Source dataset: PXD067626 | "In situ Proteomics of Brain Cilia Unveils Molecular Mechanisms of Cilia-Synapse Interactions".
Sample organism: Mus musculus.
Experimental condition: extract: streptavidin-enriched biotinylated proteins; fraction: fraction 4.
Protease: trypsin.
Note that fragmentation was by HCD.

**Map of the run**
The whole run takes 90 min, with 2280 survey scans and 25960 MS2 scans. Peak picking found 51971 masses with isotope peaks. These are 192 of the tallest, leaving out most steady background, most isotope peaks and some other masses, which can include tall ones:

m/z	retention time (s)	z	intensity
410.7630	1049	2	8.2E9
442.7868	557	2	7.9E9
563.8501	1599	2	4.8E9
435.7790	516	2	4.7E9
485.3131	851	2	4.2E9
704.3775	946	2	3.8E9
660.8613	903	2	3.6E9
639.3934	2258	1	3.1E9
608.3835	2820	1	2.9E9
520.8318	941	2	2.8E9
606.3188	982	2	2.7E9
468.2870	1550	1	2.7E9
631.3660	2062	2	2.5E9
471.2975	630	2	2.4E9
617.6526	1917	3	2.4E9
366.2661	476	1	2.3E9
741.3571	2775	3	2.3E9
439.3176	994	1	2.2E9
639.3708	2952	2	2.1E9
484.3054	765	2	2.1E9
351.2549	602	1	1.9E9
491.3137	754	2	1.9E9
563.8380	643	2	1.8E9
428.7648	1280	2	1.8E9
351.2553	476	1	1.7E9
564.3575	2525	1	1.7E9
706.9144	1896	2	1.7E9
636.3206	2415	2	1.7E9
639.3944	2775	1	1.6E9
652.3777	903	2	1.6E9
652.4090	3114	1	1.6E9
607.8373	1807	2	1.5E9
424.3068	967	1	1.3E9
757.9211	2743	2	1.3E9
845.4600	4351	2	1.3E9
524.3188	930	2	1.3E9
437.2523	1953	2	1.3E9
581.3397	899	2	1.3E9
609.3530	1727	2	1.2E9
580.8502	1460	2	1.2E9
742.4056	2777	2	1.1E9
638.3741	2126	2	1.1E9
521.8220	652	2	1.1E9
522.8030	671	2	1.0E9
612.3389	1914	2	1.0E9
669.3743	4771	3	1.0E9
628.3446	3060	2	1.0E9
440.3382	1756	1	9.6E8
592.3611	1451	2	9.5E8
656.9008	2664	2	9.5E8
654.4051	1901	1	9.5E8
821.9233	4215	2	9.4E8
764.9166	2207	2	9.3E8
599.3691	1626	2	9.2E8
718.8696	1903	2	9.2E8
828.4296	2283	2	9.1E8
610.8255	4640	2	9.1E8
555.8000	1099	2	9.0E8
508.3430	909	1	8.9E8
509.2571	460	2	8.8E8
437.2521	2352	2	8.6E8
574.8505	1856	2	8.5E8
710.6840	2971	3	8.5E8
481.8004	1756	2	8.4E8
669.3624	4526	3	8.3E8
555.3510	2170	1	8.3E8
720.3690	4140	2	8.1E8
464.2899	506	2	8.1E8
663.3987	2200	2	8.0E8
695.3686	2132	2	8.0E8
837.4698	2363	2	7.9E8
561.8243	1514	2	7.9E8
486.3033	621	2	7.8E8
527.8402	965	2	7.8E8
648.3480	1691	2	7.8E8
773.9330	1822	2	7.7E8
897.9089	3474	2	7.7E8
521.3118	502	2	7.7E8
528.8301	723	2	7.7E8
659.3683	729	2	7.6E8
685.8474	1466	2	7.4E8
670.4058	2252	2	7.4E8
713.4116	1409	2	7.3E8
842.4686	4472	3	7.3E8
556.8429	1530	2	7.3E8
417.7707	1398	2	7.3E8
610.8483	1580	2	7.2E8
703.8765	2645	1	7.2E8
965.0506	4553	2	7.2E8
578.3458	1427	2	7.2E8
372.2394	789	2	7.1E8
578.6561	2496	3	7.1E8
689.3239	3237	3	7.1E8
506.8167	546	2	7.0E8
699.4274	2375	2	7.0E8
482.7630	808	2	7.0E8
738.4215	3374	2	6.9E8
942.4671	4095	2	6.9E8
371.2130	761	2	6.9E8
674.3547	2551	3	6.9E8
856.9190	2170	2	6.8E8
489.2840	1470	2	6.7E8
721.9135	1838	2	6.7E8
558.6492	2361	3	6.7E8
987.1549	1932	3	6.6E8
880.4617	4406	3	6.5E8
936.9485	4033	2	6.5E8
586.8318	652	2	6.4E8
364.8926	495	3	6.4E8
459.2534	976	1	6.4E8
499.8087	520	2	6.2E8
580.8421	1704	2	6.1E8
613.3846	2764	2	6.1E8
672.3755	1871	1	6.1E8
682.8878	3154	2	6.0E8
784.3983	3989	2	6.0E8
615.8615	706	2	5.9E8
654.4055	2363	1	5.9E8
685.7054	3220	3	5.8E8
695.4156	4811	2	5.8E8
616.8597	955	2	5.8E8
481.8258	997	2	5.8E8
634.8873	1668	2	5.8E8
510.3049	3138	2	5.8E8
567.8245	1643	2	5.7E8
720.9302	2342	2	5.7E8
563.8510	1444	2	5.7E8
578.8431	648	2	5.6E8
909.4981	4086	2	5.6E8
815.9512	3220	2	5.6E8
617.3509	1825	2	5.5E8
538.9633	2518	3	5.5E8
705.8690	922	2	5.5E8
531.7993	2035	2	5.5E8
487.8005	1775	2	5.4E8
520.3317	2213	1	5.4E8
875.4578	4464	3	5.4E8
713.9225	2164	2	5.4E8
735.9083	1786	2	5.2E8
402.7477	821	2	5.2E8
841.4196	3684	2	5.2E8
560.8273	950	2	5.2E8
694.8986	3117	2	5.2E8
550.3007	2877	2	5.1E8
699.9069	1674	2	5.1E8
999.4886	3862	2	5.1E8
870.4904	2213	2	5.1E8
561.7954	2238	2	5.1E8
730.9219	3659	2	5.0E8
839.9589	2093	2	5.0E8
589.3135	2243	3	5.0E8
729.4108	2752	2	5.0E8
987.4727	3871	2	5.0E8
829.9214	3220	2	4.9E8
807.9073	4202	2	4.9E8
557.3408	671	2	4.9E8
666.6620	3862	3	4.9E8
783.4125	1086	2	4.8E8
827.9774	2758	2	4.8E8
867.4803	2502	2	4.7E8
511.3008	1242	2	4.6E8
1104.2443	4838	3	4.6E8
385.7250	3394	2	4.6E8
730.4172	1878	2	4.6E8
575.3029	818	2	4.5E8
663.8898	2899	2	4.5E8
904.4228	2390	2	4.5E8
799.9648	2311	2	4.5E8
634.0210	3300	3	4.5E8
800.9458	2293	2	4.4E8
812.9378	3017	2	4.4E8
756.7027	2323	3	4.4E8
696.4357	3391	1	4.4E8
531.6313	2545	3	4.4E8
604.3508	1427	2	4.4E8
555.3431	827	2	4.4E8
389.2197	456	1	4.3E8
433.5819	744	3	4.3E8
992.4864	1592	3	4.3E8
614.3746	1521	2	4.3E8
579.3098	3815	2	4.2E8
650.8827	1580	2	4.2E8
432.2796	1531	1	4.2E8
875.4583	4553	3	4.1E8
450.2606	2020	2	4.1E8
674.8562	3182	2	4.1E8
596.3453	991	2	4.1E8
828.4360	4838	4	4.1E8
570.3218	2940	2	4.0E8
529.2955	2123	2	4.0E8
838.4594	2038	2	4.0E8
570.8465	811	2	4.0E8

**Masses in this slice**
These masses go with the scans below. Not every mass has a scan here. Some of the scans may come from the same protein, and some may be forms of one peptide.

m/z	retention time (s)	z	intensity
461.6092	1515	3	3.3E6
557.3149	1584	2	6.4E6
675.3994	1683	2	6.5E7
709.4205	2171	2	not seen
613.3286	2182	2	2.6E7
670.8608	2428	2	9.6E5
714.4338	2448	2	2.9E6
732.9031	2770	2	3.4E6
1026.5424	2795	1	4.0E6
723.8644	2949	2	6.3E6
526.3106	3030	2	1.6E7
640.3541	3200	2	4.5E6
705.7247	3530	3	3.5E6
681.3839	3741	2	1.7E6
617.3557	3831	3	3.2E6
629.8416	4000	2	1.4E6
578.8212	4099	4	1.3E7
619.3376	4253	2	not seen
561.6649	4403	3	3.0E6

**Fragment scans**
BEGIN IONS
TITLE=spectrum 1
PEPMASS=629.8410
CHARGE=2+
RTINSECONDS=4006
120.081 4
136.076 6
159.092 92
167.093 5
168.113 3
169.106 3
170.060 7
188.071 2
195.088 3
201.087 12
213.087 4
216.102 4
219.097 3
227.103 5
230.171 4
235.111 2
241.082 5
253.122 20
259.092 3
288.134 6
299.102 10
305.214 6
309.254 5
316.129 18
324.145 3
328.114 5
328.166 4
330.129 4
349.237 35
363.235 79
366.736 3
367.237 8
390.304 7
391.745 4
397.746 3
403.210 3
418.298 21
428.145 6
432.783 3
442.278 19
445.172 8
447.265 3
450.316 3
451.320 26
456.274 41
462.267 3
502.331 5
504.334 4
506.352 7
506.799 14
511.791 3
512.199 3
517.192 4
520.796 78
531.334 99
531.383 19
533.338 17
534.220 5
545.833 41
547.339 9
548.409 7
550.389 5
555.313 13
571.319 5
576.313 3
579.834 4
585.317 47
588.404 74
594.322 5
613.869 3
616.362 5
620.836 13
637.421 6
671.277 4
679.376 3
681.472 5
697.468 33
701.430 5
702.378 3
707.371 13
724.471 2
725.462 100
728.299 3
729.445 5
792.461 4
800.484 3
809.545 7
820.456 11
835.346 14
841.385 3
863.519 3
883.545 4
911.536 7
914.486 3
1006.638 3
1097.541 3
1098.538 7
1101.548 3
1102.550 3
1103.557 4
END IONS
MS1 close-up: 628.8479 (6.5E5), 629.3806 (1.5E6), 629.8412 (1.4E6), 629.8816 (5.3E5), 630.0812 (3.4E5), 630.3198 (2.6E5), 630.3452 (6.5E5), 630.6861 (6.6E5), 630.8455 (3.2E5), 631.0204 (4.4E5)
Match: [TMTpro]-LLGHWEEA
Conf.: high
Other possibilities: -
From: Hsc70-interacting protein (St13, Q99L47)
Marked peaks: 159.092 -> W immonium, 167.093 -> internal GH-CO, 195.088 -> internal GH, 201.087 -> y2-H2O, 219.097 -> y2, 241.082 -> internal EE-H2O, 259.092 -> internal EE, 288.134 -> internal WE-CO, 305.214 -> cleaved tag, 316.129 -> internal WE, 324.145 -> internal HW, 330.129 -> y3-H2O, 363.235 -> b4++, 390.304 -> a1, 418.298 -> b1, 445.172 -> internal WEE, 447.265 -> b5-H2O++, 456.274 -> b5++, 511.791 -> b6-H2O++, 520.796 -> b6++, 531.383 -> b2, 534.220 -> y4, 576.313 -> b7-H2O++, 585.317 -> b7++, 588.404 -> b3, 620.836 -> precursor-H2O++, 671.277 -> y5, 697.468 -> a4, 725.462 -> b4, 728.299 -> y6, 841.385 -> y7, 883.545 -> a5, 911.536 -> b5

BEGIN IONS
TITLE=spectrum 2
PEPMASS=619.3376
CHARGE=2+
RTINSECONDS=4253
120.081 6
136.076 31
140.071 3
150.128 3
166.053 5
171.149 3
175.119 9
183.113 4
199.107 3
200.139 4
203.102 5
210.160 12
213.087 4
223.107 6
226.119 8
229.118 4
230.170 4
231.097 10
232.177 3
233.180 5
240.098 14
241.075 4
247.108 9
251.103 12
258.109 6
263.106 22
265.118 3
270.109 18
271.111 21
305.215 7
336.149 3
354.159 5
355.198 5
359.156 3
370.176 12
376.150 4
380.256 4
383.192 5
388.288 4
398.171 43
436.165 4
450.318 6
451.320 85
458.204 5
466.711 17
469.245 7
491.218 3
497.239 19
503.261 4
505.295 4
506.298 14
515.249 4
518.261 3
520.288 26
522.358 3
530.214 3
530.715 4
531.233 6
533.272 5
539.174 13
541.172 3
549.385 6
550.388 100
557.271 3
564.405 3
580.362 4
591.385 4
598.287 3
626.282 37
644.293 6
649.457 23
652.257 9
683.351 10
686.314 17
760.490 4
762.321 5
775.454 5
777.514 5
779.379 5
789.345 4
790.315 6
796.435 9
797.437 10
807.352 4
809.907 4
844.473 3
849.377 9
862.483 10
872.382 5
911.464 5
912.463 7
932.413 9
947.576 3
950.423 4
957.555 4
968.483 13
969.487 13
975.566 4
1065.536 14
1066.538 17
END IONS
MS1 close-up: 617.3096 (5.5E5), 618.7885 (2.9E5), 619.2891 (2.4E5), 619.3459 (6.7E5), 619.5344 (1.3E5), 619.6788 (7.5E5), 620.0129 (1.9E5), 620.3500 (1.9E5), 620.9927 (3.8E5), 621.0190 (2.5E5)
Match: [TMTpro]-ELLDSLPM[Oxidation]
Conf.: very low
Other possibilities: -
From: Ganglioside-induced differentiation-associated protein 1 (Gdap1, O88741), if the peptide is right
Marked peaks: 166.053 -> y1, 199.107 -> y2-CH4SO, 263.106 -> y2, 305.215 -> cleaved tag, 775.454 -> b4, 844.473 -> b5-H2O, 862.483 -> b5, 947.576 -> a6, 957.555 -> b6-H2O, 975.566 -> b6

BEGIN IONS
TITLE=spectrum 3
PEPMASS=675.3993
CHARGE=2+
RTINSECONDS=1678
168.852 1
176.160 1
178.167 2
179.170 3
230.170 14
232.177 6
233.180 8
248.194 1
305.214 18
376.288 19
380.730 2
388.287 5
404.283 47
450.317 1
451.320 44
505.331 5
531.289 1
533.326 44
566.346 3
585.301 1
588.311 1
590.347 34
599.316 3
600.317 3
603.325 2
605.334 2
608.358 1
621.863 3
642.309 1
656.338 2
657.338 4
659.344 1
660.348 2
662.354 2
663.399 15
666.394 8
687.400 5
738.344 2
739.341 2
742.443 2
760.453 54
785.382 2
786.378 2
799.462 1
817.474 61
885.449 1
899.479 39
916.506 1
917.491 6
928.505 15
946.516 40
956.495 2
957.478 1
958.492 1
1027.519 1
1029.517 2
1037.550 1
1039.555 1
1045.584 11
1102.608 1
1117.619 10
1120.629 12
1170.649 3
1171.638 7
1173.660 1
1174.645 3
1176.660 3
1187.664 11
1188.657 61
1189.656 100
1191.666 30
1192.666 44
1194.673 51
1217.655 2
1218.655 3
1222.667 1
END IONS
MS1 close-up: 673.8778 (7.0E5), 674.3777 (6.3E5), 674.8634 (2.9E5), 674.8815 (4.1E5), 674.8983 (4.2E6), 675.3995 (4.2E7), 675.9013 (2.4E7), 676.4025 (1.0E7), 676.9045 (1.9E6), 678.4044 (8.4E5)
Match: [TMTpro]-VEGPPDK[TMTpro]
Conf.: high
Other possibilities: -
From: Ganglioside-induced differentiation-associated protein 1 (Gdap1, O88741)
Marked peaks: 305.214 -> cleaved tag, 376.288 -> a1, 380.730 -> y4++, 404.283 -> b1, 451.320 -> y1, 505.331 -> a2, 533.326 -> b2, 566.346 -> y2, 590.347 -> b3, 663.399 -> y3, 666.394 -> precursor-H2O++, 687.400 -> b4, 742.443 -> y4-H2O, 760.453 -> y4, 799.462 -> y5-H2O, 817.474 -> y5, 899.479 -> b6, 928.505 -> y6-H2O, 946.516 -> y6

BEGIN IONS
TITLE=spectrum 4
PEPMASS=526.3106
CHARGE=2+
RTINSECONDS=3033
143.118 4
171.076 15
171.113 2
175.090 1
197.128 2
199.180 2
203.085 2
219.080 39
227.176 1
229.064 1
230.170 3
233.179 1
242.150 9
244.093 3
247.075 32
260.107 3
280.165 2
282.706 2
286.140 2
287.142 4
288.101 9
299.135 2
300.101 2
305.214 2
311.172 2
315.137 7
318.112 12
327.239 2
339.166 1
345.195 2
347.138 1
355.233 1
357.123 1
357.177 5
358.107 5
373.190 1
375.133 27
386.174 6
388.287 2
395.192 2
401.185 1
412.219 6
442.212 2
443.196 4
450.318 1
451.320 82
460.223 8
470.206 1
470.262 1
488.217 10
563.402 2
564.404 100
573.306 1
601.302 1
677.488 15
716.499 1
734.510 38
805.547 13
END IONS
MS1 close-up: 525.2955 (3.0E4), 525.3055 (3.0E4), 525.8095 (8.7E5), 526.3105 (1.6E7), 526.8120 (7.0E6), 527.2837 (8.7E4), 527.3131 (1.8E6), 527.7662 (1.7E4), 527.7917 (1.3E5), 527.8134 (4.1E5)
Match: [Acetyl]-MSGGLLK[TMTpro]
Conf.: fairly high
Other possibilities: -
From: Nuclear cap-binding protein subunit 2 (Ncbp2, Q9CQ49)
Marked peaks: 143.118 -> internal GL-CO, 171.113 -> internal GL, 199.180 -> internal LL-CO, 227.176 -> internal LL, 300.101 -> b3-H2O, 305.214 -> cleaved tag, 318.112 -> b3, 347.138 -> a4, 357.123 -> b4-H2O, 375.133 -> b4, 451.320 -> y1, 460.223 -> a5, 470.206 -> b5-H2O, 488.217 -> b5, 564.404 -> y2, 573.306 -> a6, 601.302 -> b6, 677.488 -> y3, 716.499 -> y4-H2O, 734.510 -> y4

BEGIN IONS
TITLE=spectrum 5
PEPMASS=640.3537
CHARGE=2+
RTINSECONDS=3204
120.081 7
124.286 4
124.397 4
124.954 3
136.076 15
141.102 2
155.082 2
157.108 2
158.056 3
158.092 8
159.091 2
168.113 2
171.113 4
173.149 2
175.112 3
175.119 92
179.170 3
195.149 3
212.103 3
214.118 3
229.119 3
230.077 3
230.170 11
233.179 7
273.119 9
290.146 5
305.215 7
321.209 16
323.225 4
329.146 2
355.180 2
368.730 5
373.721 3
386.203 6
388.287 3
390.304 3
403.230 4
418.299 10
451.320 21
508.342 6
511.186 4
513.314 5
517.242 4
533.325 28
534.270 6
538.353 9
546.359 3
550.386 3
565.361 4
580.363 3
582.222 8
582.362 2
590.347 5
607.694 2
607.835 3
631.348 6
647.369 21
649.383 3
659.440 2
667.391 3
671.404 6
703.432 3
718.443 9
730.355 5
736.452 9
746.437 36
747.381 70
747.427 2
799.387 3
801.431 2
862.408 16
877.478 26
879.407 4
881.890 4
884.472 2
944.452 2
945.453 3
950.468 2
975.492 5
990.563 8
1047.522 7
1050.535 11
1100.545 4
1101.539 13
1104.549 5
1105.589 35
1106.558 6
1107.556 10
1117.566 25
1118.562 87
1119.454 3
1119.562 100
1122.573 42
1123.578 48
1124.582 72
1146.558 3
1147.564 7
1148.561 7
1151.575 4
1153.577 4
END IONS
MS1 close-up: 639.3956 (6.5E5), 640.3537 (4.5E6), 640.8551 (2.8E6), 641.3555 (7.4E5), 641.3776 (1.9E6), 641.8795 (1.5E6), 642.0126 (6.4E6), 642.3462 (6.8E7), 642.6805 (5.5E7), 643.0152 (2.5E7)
Match: [TMTpro]-LDNVMLDR
Conf.: high
Other possibilities: -
From: Protein kinase C delta type (Prkcd, P28867)
Marked peaks: 157.108 -> y1-H2O, 158.092 -> y1-NH3, 175.119 -> y1, 273.119 -> y2-NH3, 290.146 -> y2, 305.215 -> cleaved tag, 329.146 -> internal DNV, 386.203 -> y3-NH3, 390.304 -> a1, 403.230 -> y3, 418.299 -> b1, 517.242 -> y4-NH3, 533.325 -> b2, 534.270 -> y4, 631.348 -> precursor-H2O++, 647.369 -> b3, 718.443 -> a4, 730.355 -> y6-NH3, 746.437 -> b4, 747.381 -> y6, 862.408 -> y7, 877.478 -> b5, 990.563 -> b6, 1105.589 -> b7

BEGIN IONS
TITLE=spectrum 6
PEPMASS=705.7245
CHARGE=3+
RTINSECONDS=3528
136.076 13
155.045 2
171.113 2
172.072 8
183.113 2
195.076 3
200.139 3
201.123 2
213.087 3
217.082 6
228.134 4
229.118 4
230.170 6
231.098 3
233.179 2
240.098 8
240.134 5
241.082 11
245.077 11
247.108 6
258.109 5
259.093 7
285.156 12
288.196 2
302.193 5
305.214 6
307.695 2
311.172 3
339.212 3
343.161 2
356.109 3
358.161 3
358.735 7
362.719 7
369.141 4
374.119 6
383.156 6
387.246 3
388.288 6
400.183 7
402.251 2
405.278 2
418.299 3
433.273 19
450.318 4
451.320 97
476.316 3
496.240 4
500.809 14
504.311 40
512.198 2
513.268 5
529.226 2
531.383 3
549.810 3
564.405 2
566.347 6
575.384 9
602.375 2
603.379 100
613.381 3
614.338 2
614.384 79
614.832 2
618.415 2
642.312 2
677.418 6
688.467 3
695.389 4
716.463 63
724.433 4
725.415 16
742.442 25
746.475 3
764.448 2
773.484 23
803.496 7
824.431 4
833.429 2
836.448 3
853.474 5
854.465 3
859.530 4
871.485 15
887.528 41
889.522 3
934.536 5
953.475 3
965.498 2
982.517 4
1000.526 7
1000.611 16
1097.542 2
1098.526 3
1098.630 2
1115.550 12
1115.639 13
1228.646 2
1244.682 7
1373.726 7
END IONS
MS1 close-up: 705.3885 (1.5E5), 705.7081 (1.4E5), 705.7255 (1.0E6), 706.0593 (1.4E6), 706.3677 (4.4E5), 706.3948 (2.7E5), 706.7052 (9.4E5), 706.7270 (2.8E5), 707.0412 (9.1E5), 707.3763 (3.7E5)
Match: [TMTpro]-QAVIGNLDEEQYK[TMTpro]
Conf.: high
Other possibilities: -
From: Uncharacterized protein KIAA0513 (Kiaa0513, Q8R0A7)
Marked peaks: 136.076 -> Y immonium, 171.113 -> internal AV, 172.072 -> internal GN, 200.139 -> internal NL-CO, 201.123 -> internal LD-CO, 217.082 -> internal DE-CO, 228.134 -> internal NL, 229.118 -> internal LD, 231.098 -> internal EE-CO, 240.098 -> internal EQ-H2O, 241.082 -> internal EE-H2O, 245.077 -> internal DE, 258.109 -> internal EQ, 259.093 -> internal EE, 285.156 -> internal IGN, 305.214 -> cleaved tag, 307.695 -> y2++, 343.161 -> internal NLD, 356.109 -> internal DEE-H2O, 358.161 -> internal LDE, 374.119 -> internal DEE, 400.183 -> internal GNLD, 405.278 -> a1, 433.273 -> b1, 451.320 -> y1, 476.316 -> a2, 504.311 -> b2, 575.384 -> a3, 603.379 -> b3, 614.384 -> y2, 688.467 -> a4, 716.463 -> b4, 724.433 -> y3-H2O, 725.415 -> y3-NH3, 742.442 -> y3, 773.484 -> b5, 833.429 -> y12-NH3++, 853.474 -> y4-H2O, 854.465 -> y4-NH3, 859.530 -> a6, 871.485 -> y4, 887.528 -> b6, 982.517 -> y5-H2O, 1000.526 -> y5, 1000.611 -> b7, 1097.542 -> y6-H2O, 1098.526 -> y6-NH3, 1115.550 -> y6, 1115.639 -> b8, 1228.646 -> y7, 1244.682 -> b9, 1373.726 -> b10

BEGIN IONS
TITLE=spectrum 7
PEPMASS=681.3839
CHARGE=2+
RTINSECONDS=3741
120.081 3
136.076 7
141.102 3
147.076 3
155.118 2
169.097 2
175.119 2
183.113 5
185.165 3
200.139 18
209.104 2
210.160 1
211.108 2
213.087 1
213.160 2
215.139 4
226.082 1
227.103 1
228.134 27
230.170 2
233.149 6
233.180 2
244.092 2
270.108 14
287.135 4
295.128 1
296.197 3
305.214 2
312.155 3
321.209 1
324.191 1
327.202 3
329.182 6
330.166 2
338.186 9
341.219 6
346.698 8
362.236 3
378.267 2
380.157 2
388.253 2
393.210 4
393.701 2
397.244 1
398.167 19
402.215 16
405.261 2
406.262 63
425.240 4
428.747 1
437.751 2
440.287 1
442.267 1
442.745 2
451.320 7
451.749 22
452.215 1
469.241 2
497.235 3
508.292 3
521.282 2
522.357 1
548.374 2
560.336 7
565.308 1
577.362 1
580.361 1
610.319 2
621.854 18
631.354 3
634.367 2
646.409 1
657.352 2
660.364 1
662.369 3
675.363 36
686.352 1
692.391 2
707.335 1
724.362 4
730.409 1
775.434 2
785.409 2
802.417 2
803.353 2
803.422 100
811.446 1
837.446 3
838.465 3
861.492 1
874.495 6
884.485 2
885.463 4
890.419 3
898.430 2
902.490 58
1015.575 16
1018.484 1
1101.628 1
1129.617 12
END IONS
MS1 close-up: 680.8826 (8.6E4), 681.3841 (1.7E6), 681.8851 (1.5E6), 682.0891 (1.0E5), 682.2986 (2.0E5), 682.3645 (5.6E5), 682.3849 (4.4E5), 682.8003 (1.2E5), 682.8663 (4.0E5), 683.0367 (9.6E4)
Match: [TMTpro]-TPGDQVLNLT
Conf.: high
Other possibilities: -
From: Probable phospholipid-transporting ATPase IIA (Atp9a, O70228)
Marked peaks: 185.165 -> internal VL-CO, 200.139 -> internal QV-CO, 213.160 -> internal VL, 215.139 -> y2-H2O, 228.134 -> internal QV, 233.149 -> y2, 244.092 -> internal DQ, 270.108 -> internal PGD, 305.214 -> cleaved tag, 327.202 -> internal VLN, 329.182 -> y3-H2O, 330.166 -> y3-NH3, 341.219 -> internal QVL, 378.267 -> a1, 398.167 -> internal PGDQ, 406.262 -> b1, 440.287 -> internal VLNL, 442.267 -> y4-H2O, 497.235 -> internal PGDQV, 560.336 -> b3, 610.319 -> internal PGDQVL, 657.352 -> b4-H2O, 675.363 -> b4, 785.409 -> b5-H2O, 803.422 -> b5, 874.495 -> a6, 884.485 -> b6-H2O, 885.463 -> b6-NH3, 902.490 -> b6, 1015.575 -> b7, 1101.628 -> a8, 1129.617 -> b8

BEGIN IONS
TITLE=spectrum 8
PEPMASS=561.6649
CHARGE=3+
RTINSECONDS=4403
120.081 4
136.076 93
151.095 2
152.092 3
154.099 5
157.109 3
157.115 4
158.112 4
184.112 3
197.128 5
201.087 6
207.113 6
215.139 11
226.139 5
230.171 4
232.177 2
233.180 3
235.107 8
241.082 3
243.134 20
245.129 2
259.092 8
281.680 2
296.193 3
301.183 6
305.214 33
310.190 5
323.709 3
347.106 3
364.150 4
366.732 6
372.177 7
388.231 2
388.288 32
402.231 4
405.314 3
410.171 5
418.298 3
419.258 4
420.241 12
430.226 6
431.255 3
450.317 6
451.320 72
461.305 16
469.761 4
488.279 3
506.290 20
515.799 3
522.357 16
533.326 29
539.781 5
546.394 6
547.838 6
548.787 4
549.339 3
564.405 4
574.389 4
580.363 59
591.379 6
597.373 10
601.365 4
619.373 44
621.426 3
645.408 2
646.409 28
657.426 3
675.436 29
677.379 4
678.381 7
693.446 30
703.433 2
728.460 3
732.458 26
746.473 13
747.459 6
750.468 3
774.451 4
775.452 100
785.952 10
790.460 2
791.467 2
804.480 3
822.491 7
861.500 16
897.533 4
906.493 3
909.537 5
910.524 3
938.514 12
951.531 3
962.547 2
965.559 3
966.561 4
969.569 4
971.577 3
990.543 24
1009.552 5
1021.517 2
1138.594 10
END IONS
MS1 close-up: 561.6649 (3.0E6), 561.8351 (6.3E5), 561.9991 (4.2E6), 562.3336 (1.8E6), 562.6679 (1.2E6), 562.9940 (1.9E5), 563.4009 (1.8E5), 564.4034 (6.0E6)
Match: [TMTpro]-NSILEELEK[TMTpro]
Conf.: high
Other possibilities: -
From: Calmodulin regulated spectrin-associated protein 1 (Camsap1, A0A0A0MQE5)
Marked peaks: 281.680 -> y2-H2O++, 305.214 -> cleaved tag, 372.177 -> internal LEE, 419.258 -> b1, 451.320 -> y1, 488.279 -> b2-H2O, 506.290 -> b2, 580.363 -> y2, 591.379 -> a3, 601.365 -> b3-H2O, 619.373 -> b3, 675.436 -> y3-H2O, 693.446 -> y3, 732.458 -> b4, 804.480 -> y4-H2O, 822.491 -> y4, 861.500 -> b5, 951.531 -> y5, 962.547 -> a6, 990.543 -> b6

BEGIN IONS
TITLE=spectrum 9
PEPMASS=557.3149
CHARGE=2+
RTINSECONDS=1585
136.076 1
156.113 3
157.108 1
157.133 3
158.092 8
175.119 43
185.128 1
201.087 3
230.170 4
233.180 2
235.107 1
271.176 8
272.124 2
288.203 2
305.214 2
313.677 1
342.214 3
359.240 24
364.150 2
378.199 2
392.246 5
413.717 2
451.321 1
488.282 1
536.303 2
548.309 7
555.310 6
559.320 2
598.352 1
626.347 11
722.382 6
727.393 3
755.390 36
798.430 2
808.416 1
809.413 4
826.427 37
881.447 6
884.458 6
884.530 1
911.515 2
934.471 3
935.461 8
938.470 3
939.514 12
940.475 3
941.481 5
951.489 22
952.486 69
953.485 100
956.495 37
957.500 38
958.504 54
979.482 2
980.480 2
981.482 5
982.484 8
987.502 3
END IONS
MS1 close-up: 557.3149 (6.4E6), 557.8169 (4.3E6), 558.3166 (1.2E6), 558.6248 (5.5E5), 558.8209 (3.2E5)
Match: [TMTpro]-SYAEALR
Conf.: high
Other possibilities: -
From: V-type proton ATPase subunit B, brain isoform (Atp6v1b2, P62814) (or a close relative)
Marked peaks: 136.076 -> Y immonium, 157.108 -> y1-H2O, 158.092 -> y1-NH3, 175.119 -> y1, 271.176 -> y2-NH3, 272.124 -> internal AEA, 288.203 -> y2, 305.214 -> cleaved tag, 342.214 -> y3-NH3, 359.240 -> y3, 364.150 -> internal YAE, 392.246 -> b1, 488.282 -> y4, 548.309 -> precursor-H2O++, 555.310 -> b2, 559.320 -> y5, 598.352 -> a3, 626.347 -> b3, 722.382 -> y6, 727.393 -> a4, 755.390 -> b4, 798.430 -> a5, 808.416 -> b5-H2O, 826.427 -> b5, 911.515 -> a6, 939.514 -> b6

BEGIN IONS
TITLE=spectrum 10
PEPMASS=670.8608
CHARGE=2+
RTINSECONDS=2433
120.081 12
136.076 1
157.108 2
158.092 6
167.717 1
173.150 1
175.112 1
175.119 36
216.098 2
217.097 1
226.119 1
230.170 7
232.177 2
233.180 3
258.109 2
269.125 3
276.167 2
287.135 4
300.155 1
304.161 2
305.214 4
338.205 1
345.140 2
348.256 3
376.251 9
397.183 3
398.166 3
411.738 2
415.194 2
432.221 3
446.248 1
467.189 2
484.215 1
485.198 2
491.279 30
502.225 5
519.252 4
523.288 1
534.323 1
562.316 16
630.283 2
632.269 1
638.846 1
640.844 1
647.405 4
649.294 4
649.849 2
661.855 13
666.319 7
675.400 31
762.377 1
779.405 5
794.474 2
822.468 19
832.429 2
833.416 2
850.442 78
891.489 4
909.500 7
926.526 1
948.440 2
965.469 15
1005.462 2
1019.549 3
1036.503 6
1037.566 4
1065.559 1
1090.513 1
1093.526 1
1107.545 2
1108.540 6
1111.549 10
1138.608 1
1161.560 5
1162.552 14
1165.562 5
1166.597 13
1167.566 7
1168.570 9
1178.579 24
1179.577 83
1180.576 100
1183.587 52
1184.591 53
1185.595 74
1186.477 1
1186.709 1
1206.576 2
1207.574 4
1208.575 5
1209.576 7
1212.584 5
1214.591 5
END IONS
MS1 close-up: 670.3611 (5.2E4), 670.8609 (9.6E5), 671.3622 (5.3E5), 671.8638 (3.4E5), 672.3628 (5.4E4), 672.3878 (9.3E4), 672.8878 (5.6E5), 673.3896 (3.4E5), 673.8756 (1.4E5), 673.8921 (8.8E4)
Match: [TMTpro]-ADAIFSQER
Conf.: high
Other possibilities: -
From: Aryl hydrocarbon receptor nuclear translocator 2 (Arnt2, Q61324)
Marked peaks: 120.081 -> F immonium, 157.108 -> y1-H2O, 158.092 -> y1-NH3, 175.119 -> y1, 287.135 -> y2-NH3, 300.155 -> internal DAI, 304.161 -> y2, 305.214 -> cleaved tag, 345.140 -> internal SQE, 348.256 -> a1, 376.251 -> b1, 415.194 -> y3-NH3, 432.221 -> y3, 491.279 -> b2, 502.225 -> y4-NH3, 519.252 -> y4, 534.323 -> a3, 562.316 -> b3, 647.405 -> a4, 649.294 -> y5-NH3, 661.855 -> precursor-H2O++, 666.319 -> y5, 675.400 -> b4, 762.377 -> y6-NH3, 779.405 -> y6, 794.474 -> a5, 822.468 -> b5, 832.429 -> y7-H2O, 833.416 -> y7-NH3, 850.442 -> y7, 891.489 -> b6-H2O, 909.500 -> b6, 948.440 -> y8-NH3, 965.469 -> y8, 1019.549 -> b7-H2O, 1037.566 -> b7, 1138.608 -> a8, 1166.597 -> b8

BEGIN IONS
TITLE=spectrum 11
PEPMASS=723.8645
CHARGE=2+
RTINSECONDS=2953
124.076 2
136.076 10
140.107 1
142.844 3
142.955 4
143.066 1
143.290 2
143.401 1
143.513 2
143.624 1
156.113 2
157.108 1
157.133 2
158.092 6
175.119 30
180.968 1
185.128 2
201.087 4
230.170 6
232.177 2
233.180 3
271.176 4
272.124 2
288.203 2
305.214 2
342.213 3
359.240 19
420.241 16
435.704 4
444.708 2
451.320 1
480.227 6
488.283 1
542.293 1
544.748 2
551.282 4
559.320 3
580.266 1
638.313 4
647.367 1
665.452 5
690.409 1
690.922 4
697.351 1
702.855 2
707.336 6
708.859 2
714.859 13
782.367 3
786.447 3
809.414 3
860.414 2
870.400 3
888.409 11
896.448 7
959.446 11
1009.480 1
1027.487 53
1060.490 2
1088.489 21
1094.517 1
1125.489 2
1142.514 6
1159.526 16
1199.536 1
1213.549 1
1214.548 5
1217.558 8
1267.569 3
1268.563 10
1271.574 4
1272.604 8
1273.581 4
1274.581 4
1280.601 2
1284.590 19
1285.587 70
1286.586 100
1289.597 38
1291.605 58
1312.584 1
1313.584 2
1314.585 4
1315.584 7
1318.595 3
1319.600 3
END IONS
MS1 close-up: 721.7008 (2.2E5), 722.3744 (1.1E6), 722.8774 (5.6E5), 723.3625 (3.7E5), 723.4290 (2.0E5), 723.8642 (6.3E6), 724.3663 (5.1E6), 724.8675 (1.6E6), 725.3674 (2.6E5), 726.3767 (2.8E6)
Compared with scan 9, this peptide measures about 333.10 Da heavier. The peaks in common include that scan's y1, y2, y3, y4 and y5. Shifted by that mass: that scan's b2 to 888.409 (b5 here), b3 to 959.446 (b6 here), b4 to 1088.489 (b7 here), b5 to 1159.526 (b8 here), b6 to 1272.604 (b9 here).
Match: [TMTpro]-DMSSYAEALR
Conf.: high
Other possibilities: -
From: V-type proton ATPase subunit B, brain isoform (Atp6v1b2, P62814) (or a close relative)
Marked peaks: 136.076 -> Y immonium, 157.108 -> y1-H2O, 158.092 -> y1-NH3, 175.119 -> y1, 271.176 -> y2-NH3, 272.124 -> internal AEA, 288.203 -> y2, 305.214 -> cleaved tag, 342.213 -> y3-NH3, 359.240 -> y3, 420.241 -> b1, 488.283 -> y4, 542.293 -> y5-NH3, 551.282 -> b2, 559.320 -> y5, 638.313 -> b3, 707.336 -> b4-H2O, 714.859 -> precursor-H2O++, 809.414 -> y7, 860.414 -> a5, 870.400 -> b5-H2O, 888.409 -> b5, 896.448 -> y8, 959.446 -> b6, 1009.480 -> y9-H2O, 1027.487 -> y9, 1060.490 -> a7, 1088.489 -> b7, 1159.526 -> b8, 1272.604 -> b9

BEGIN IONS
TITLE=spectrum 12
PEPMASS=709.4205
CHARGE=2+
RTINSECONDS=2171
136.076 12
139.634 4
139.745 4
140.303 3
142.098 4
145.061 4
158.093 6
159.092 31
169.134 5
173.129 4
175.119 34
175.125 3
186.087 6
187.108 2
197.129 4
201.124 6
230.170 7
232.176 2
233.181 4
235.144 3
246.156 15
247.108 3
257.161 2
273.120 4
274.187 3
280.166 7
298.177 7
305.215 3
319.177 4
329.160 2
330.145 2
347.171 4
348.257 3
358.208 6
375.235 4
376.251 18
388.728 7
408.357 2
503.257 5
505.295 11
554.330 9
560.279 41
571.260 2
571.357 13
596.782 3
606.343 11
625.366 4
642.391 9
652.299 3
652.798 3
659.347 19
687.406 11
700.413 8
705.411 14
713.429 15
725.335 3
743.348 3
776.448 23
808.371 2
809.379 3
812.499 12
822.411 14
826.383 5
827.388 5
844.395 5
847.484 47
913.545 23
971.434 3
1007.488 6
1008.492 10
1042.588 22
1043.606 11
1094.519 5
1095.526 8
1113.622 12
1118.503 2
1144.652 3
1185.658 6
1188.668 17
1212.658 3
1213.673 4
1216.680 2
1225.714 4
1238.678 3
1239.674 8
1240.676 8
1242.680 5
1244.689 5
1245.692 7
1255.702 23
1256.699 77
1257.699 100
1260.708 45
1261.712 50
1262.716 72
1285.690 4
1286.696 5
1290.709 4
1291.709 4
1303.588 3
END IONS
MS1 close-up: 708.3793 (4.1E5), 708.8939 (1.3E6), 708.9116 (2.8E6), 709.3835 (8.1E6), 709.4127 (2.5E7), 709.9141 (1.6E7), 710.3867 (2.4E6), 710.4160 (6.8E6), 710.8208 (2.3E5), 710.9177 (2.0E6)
Match: [TMTpro]-AETVAAPVTVR
Conf.: high
Other possibilities: -
From: Ubiquitin carboxyl-terminal hydrolase 47 (Usp47, Q8BY87)
Marked peaks: 158.093 -> y1-NH3, 175.119 -> y1, 257.161 -> y2-NH3, 274.187 -> y2, 280.166 -> internal PVT-H2O, 298.177 -> internal PVT, 305.215 -> cleaved tag, 348.257 -> a1, 358.208 -> y3-NH3, 375.235 -> y3, 376.251 -> b1, 505.295 -> b2, 554.330 -> y5-NH3, 571.357 -> y5, 606.343 -> b3, 625.366 -> y6-NH3, 642.391 -> y6, 687.406 -> b4-H2O, 700.413 -> precursor-H2O++, 705.411 -> b4, 713.429 -> y7, 776.448 -> b5, 812.499 -> y8, 847.484 -> b6, 913.545 -> y9, 1042.588 -> y10, 1043.606 -> b8, 1144.652 -> b9, 1225.714 -> b10-H2O

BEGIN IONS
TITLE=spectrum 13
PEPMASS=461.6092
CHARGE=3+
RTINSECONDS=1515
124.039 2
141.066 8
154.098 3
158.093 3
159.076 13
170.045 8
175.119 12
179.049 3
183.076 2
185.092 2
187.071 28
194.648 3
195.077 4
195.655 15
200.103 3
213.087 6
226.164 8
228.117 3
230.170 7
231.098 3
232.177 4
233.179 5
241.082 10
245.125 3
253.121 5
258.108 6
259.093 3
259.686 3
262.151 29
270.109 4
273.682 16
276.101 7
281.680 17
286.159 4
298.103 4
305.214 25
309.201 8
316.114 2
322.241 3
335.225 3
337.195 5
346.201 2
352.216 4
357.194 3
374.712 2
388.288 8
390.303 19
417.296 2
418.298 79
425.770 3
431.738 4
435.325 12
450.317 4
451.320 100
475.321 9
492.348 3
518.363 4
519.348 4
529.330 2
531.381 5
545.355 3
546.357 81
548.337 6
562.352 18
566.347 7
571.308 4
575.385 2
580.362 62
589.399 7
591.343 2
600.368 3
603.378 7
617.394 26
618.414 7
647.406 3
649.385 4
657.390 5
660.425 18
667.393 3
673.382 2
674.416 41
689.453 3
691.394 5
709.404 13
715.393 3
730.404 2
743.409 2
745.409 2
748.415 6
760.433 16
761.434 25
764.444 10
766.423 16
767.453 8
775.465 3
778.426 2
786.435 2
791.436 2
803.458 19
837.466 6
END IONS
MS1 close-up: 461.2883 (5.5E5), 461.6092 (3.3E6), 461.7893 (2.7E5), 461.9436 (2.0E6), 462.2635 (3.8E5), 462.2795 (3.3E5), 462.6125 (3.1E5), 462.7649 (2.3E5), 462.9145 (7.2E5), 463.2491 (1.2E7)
Match: [TMTpro]-IQAGEEK[TMTpro]
Conf.: high
Other possibilities: -
From: Long-chain fatty acid transport protein 4 (Slc27a4, Q91VE0)
Marked peaks: 159.076 -> internal GE-CO, 187.071 -> internal GE, 200.103 -> internal QA, 226.164 -> y1++, 231.098 -> internal EE-CO, 241.082 -> internal EE-H2O, 258.108 -> internal AGE, 259.093 -> internal EE, 281.680 -> y2-H2O++, 298.103 -> internal GEE-H2O, 305.214 -> cleaved tag, 316.114 -> internal GEE, 346.201 -> y3-H2O++, 374.712 -> y4-H2O++, 390.303 -> a1, 418.298 -> b1, 451.320 -> y1, 518.363 -> a2, 529.330 -> b2-NH3, 546.357 -> b2, 562.352 -> y2-H2O, 580.362 -> y2, 589.399 -> a3, 600.368 -> b3-NH3, 617.394 -> b3, 657.390 -> b4-NH3, 674.416 -> b4, 691.394 -> y3-H2O, 709.404 -> y3, 748.415 -> y4-H2O, 766.423 -> y4, 775.465 -> a5, 786.435 -> b5-NH3, 803.458 -> b5, 837.466 -> y5

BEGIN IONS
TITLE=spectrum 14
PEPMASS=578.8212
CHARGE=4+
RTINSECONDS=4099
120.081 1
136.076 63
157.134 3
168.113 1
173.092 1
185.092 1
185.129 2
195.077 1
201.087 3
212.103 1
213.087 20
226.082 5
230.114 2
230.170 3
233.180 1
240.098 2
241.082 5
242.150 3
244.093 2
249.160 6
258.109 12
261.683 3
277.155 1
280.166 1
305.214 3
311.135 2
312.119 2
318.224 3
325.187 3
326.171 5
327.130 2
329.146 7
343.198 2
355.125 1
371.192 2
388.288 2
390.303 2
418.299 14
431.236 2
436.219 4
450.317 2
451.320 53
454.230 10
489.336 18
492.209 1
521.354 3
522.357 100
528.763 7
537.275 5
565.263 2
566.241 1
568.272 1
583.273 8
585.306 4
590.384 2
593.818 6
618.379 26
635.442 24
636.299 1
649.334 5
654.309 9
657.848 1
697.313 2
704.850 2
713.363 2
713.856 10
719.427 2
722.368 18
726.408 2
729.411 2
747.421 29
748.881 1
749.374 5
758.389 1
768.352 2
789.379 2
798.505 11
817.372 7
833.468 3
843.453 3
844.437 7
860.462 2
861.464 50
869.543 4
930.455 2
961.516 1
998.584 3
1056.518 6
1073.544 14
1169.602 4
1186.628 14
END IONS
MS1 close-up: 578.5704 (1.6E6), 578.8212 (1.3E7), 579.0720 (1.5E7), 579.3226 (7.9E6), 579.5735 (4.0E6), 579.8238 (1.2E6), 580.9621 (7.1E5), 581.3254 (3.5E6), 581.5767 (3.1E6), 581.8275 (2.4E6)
Match: [TMTpro]-LAEENPDLQEAYIAK[TMTpro]
Conf.: high
Other possibilities: -
From: Ganglioside-induced differentiation-associated protein 1 (Gdap1, O88741)
Marked peaks: 136.076 -> Y immonium, 157.134 -> internal IA-CO, 173.092 -> internal AE-CO, 185.092 -> internal PD-CO, 185.129 -> internal IA, 201.087 -> internal AE, 212.103 -> internal NP, 213.087 -> internal PD, 226.082 -> internal EN-H2O, 230.114 -> internal QE-CO, 240.098 -> internal QE-H2O, 242.150 -> internal LQ, 244.093 -> internal EN, 249.160 -> internal YI-CO, 258.109 -> internal QE, 261.683 -> y2++, 277.155 -> internal YI, 305.214 -> cleaved tag, 311.135 -> internal QEA-H2O, 318.224 -> y3++, 326.171 -> internal PDL, 327.130 -> internal NPD, 329.146 -> internal QEA, 371.192 -> internal LQE, 390.303 -> a1, 418.299 -> b1, 451.320 -> y1, 454.230 -> internal PDLQ, 489.336 -> b2, 492.209 -> internal QEAY, 522.357 -> y2, 583.273 -> internal PDLQE, 590.384 -> a3, 618.379 -> b3, 635.442 -> y3, 654.309 -> internal PDLQEA, 719.427 -> a4, 726.408 -> y10++, 729.411 -> b4-H2O, 747.421 -> b4, 798.505 -> y4, 833.468 -> a5, 843.453 -> b5-H2O, 844.437 -> b5-NH3, 861.464 -> b5, 869.543 -> y5, 998.584 -> y6, 1056.518 -> b7-NH3, 1073.544 -> b7, 1169.602 -> b8-NH3, 1186.628 -> b8

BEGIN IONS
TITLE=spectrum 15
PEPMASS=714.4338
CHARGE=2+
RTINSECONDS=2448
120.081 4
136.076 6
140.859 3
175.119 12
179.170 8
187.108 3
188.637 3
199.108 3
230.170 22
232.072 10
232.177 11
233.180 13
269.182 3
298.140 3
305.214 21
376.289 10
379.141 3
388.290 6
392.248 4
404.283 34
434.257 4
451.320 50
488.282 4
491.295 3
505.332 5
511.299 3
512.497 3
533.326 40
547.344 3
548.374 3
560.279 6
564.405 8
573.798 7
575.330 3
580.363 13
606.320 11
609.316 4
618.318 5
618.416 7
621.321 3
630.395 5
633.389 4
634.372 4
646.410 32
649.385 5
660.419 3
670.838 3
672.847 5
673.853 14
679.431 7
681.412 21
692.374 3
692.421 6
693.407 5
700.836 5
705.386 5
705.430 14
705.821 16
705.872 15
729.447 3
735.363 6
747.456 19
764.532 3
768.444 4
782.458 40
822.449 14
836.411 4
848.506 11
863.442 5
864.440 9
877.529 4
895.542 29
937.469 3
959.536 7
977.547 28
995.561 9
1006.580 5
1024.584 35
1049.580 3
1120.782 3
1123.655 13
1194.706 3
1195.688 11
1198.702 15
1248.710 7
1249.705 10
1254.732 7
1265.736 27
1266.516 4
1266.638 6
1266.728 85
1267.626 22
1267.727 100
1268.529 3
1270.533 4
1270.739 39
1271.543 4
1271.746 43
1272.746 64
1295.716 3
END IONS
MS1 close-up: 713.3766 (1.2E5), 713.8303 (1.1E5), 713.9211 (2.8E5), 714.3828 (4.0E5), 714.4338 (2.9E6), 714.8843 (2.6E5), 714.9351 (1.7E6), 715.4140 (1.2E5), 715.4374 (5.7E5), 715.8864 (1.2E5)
Match: [TMTpro]-VEITTEK[TMTpro]
Conf.: low
Other possibilities: [TMTpro]-VELTTEK[TMTpro] [low]
The sequence fits with Ile and with Leu.
From: Enolase 1 (ENO1, P00924, Saccharomyces cerevisiae), a common contaminant
Marked peaks under the best match: 305.214 -> cleaved tag, 376.289 -> a1, 404.283 -> b1, 451.320 -> y1, 505.332 -> a2, 533.326 -> b2, 580.363 -> y2, 618.416 -> a3, 646.410 -> b3, 681.412 -> y3, 705.430 -> precursor-H2O++, 729.447 -> b4-H2O, 747.456 -> b4, 782.458 -> y4, 848.506 -> b5, 877.529 -> y5-H2O, 895.542 -> y5, 959.536 -> b6-H2O, 977.547 -> b6, 1006.580 -> y6-H2O, 1024.584 -> y6

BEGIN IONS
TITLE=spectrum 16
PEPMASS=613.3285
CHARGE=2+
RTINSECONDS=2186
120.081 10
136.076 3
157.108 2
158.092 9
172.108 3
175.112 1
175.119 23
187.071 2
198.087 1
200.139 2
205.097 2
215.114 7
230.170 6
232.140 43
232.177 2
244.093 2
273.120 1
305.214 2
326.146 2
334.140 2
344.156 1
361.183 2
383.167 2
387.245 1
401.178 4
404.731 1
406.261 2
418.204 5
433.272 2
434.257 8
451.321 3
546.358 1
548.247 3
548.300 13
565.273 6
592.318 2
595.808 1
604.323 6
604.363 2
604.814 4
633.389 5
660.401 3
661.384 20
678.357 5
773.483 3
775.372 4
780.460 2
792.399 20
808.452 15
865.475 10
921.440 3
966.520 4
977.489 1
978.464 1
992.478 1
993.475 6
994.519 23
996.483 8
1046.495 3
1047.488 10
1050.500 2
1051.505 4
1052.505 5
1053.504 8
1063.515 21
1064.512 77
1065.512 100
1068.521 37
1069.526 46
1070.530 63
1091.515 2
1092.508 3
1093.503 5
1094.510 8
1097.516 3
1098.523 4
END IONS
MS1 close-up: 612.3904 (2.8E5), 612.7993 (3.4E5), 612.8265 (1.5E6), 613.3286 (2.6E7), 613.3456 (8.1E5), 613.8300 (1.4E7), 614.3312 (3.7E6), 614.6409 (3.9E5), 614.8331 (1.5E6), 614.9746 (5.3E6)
Match: [TMTpro]-ENIFGEGR
Conf.: high
Other possibilities: -
From: Protein kinase C delta type (Prkcd, P28867)
Marked peaks: 120.081 -> F immonium, 157.108 -> y1-H2O, 158.092 -> y1-NH3, 175.119 -> y1, 215.114 -> y2-NH3, 232.140 -> y2, 244.093 -> internal GEG, 305.214 -> cleaved tag, 334.140 -> internal FGE, 344.156 -> y3-NH3, 361.183 -> y3, 401.178 -> y4-NH3, 406.261 -> a1, 418.204 -> y4, 434.257 -> b1, 548.247 -> y5-NH3, 548.300 -> b2, 565.273 -> y5, 604.323 -> precursor-H2O++, 604.814 -> precursor-NH3++, 633.389 -> a3, 661.384 -> b3, 678.357 -> y6, 775.372 -> y7-NH3, 780.460 -> a4, 792.399 -> y7, 808.452 -> b4, 865.475 -> b5, 966.520 -> a6, 977.489 -> b6-NH3, 994.519 -> b6

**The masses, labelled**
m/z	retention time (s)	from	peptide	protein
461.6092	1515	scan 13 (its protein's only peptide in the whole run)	[TMTpro]-IQAGEEK[TMTpro]	Slc27a4 (rests on one peptide)
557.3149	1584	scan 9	[TMTpro]-SYAEALR	Atp6v1b2 (or a close relative)
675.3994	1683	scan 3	[TMTpro]-VEGPPDK[TMTpro]	Gdap1
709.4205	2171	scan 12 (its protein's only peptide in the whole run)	[TMTpro]-AETVAAPVTVR	Usp47 (rests on one peptide)
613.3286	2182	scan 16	[TMTpro]-ENIFGEGR	Prkcd
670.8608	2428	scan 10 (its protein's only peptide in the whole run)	[TMTpro]-ADAIFSQER	Arnt2 (rests on one peptide)
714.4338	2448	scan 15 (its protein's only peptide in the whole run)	[TMTpro]-VEITTEK[TMTpro] (I or L uncertain)	ENO1 of Saccharomyces cerevisiae, a contaminant (rests on one peptide)
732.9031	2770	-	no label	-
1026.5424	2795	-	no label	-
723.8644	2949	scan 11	[TMTpro]-DMSSYAEALR	Atp6v1b2 (or a close relative)
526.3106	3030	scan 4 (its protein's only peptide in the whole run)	[Acetyl]-MSGGLLK[TMTpro]	Ncbp2 (rests on one peptide)
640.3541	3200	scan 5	[TMTpro]-LDNVMLDR	Prkcd
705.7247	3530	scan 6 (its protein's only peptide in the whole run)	[TMTpro]-QAVIGNLDEEQYK[TMTpro]	Kiaa0513 (rests on one peptide)
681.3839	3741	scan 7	[TMTpro]-TPGDQVLNLT	Atp9a
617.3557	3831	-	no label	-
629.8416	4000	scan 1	[TMTpro]-LLGHWEEA	St13
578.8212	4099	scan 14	[TMTpro]-LAEENPDLQEAYIAK[TMTpro]	Gdap1
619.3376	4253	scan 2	[TMTpro]-ELLDSLPM[Oxidation] (only a guess)	Gdap1, if the peptide is right
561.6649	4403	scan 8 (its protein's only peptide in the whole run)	[TMTpro]-NSILEELEK[TMTpro]	Camsap1 (rests on one peptide)

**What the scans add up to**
- Scans 3 and 14: 2 peptides of Ganglioside-induced differentiation-associated protein 1 (Gdap1, O88741). These scans cover residues 16-22 and 174-188 of its 358 residues. Scan 2 may belong here too.
- Scans 5 and 16: 2 peptides of Protein kinase C delta type (Prkcd, P28867). These scans cover residues 474-481 and 495-502 of its 674 residues.
- Scans 9 and 11: 2 peptides of V-type proton ATPase subunit B, brain isoform (Atp6v1b2, P62814). These scans cover residues 299-308 of its 511 residues. Each could also come from a close relative.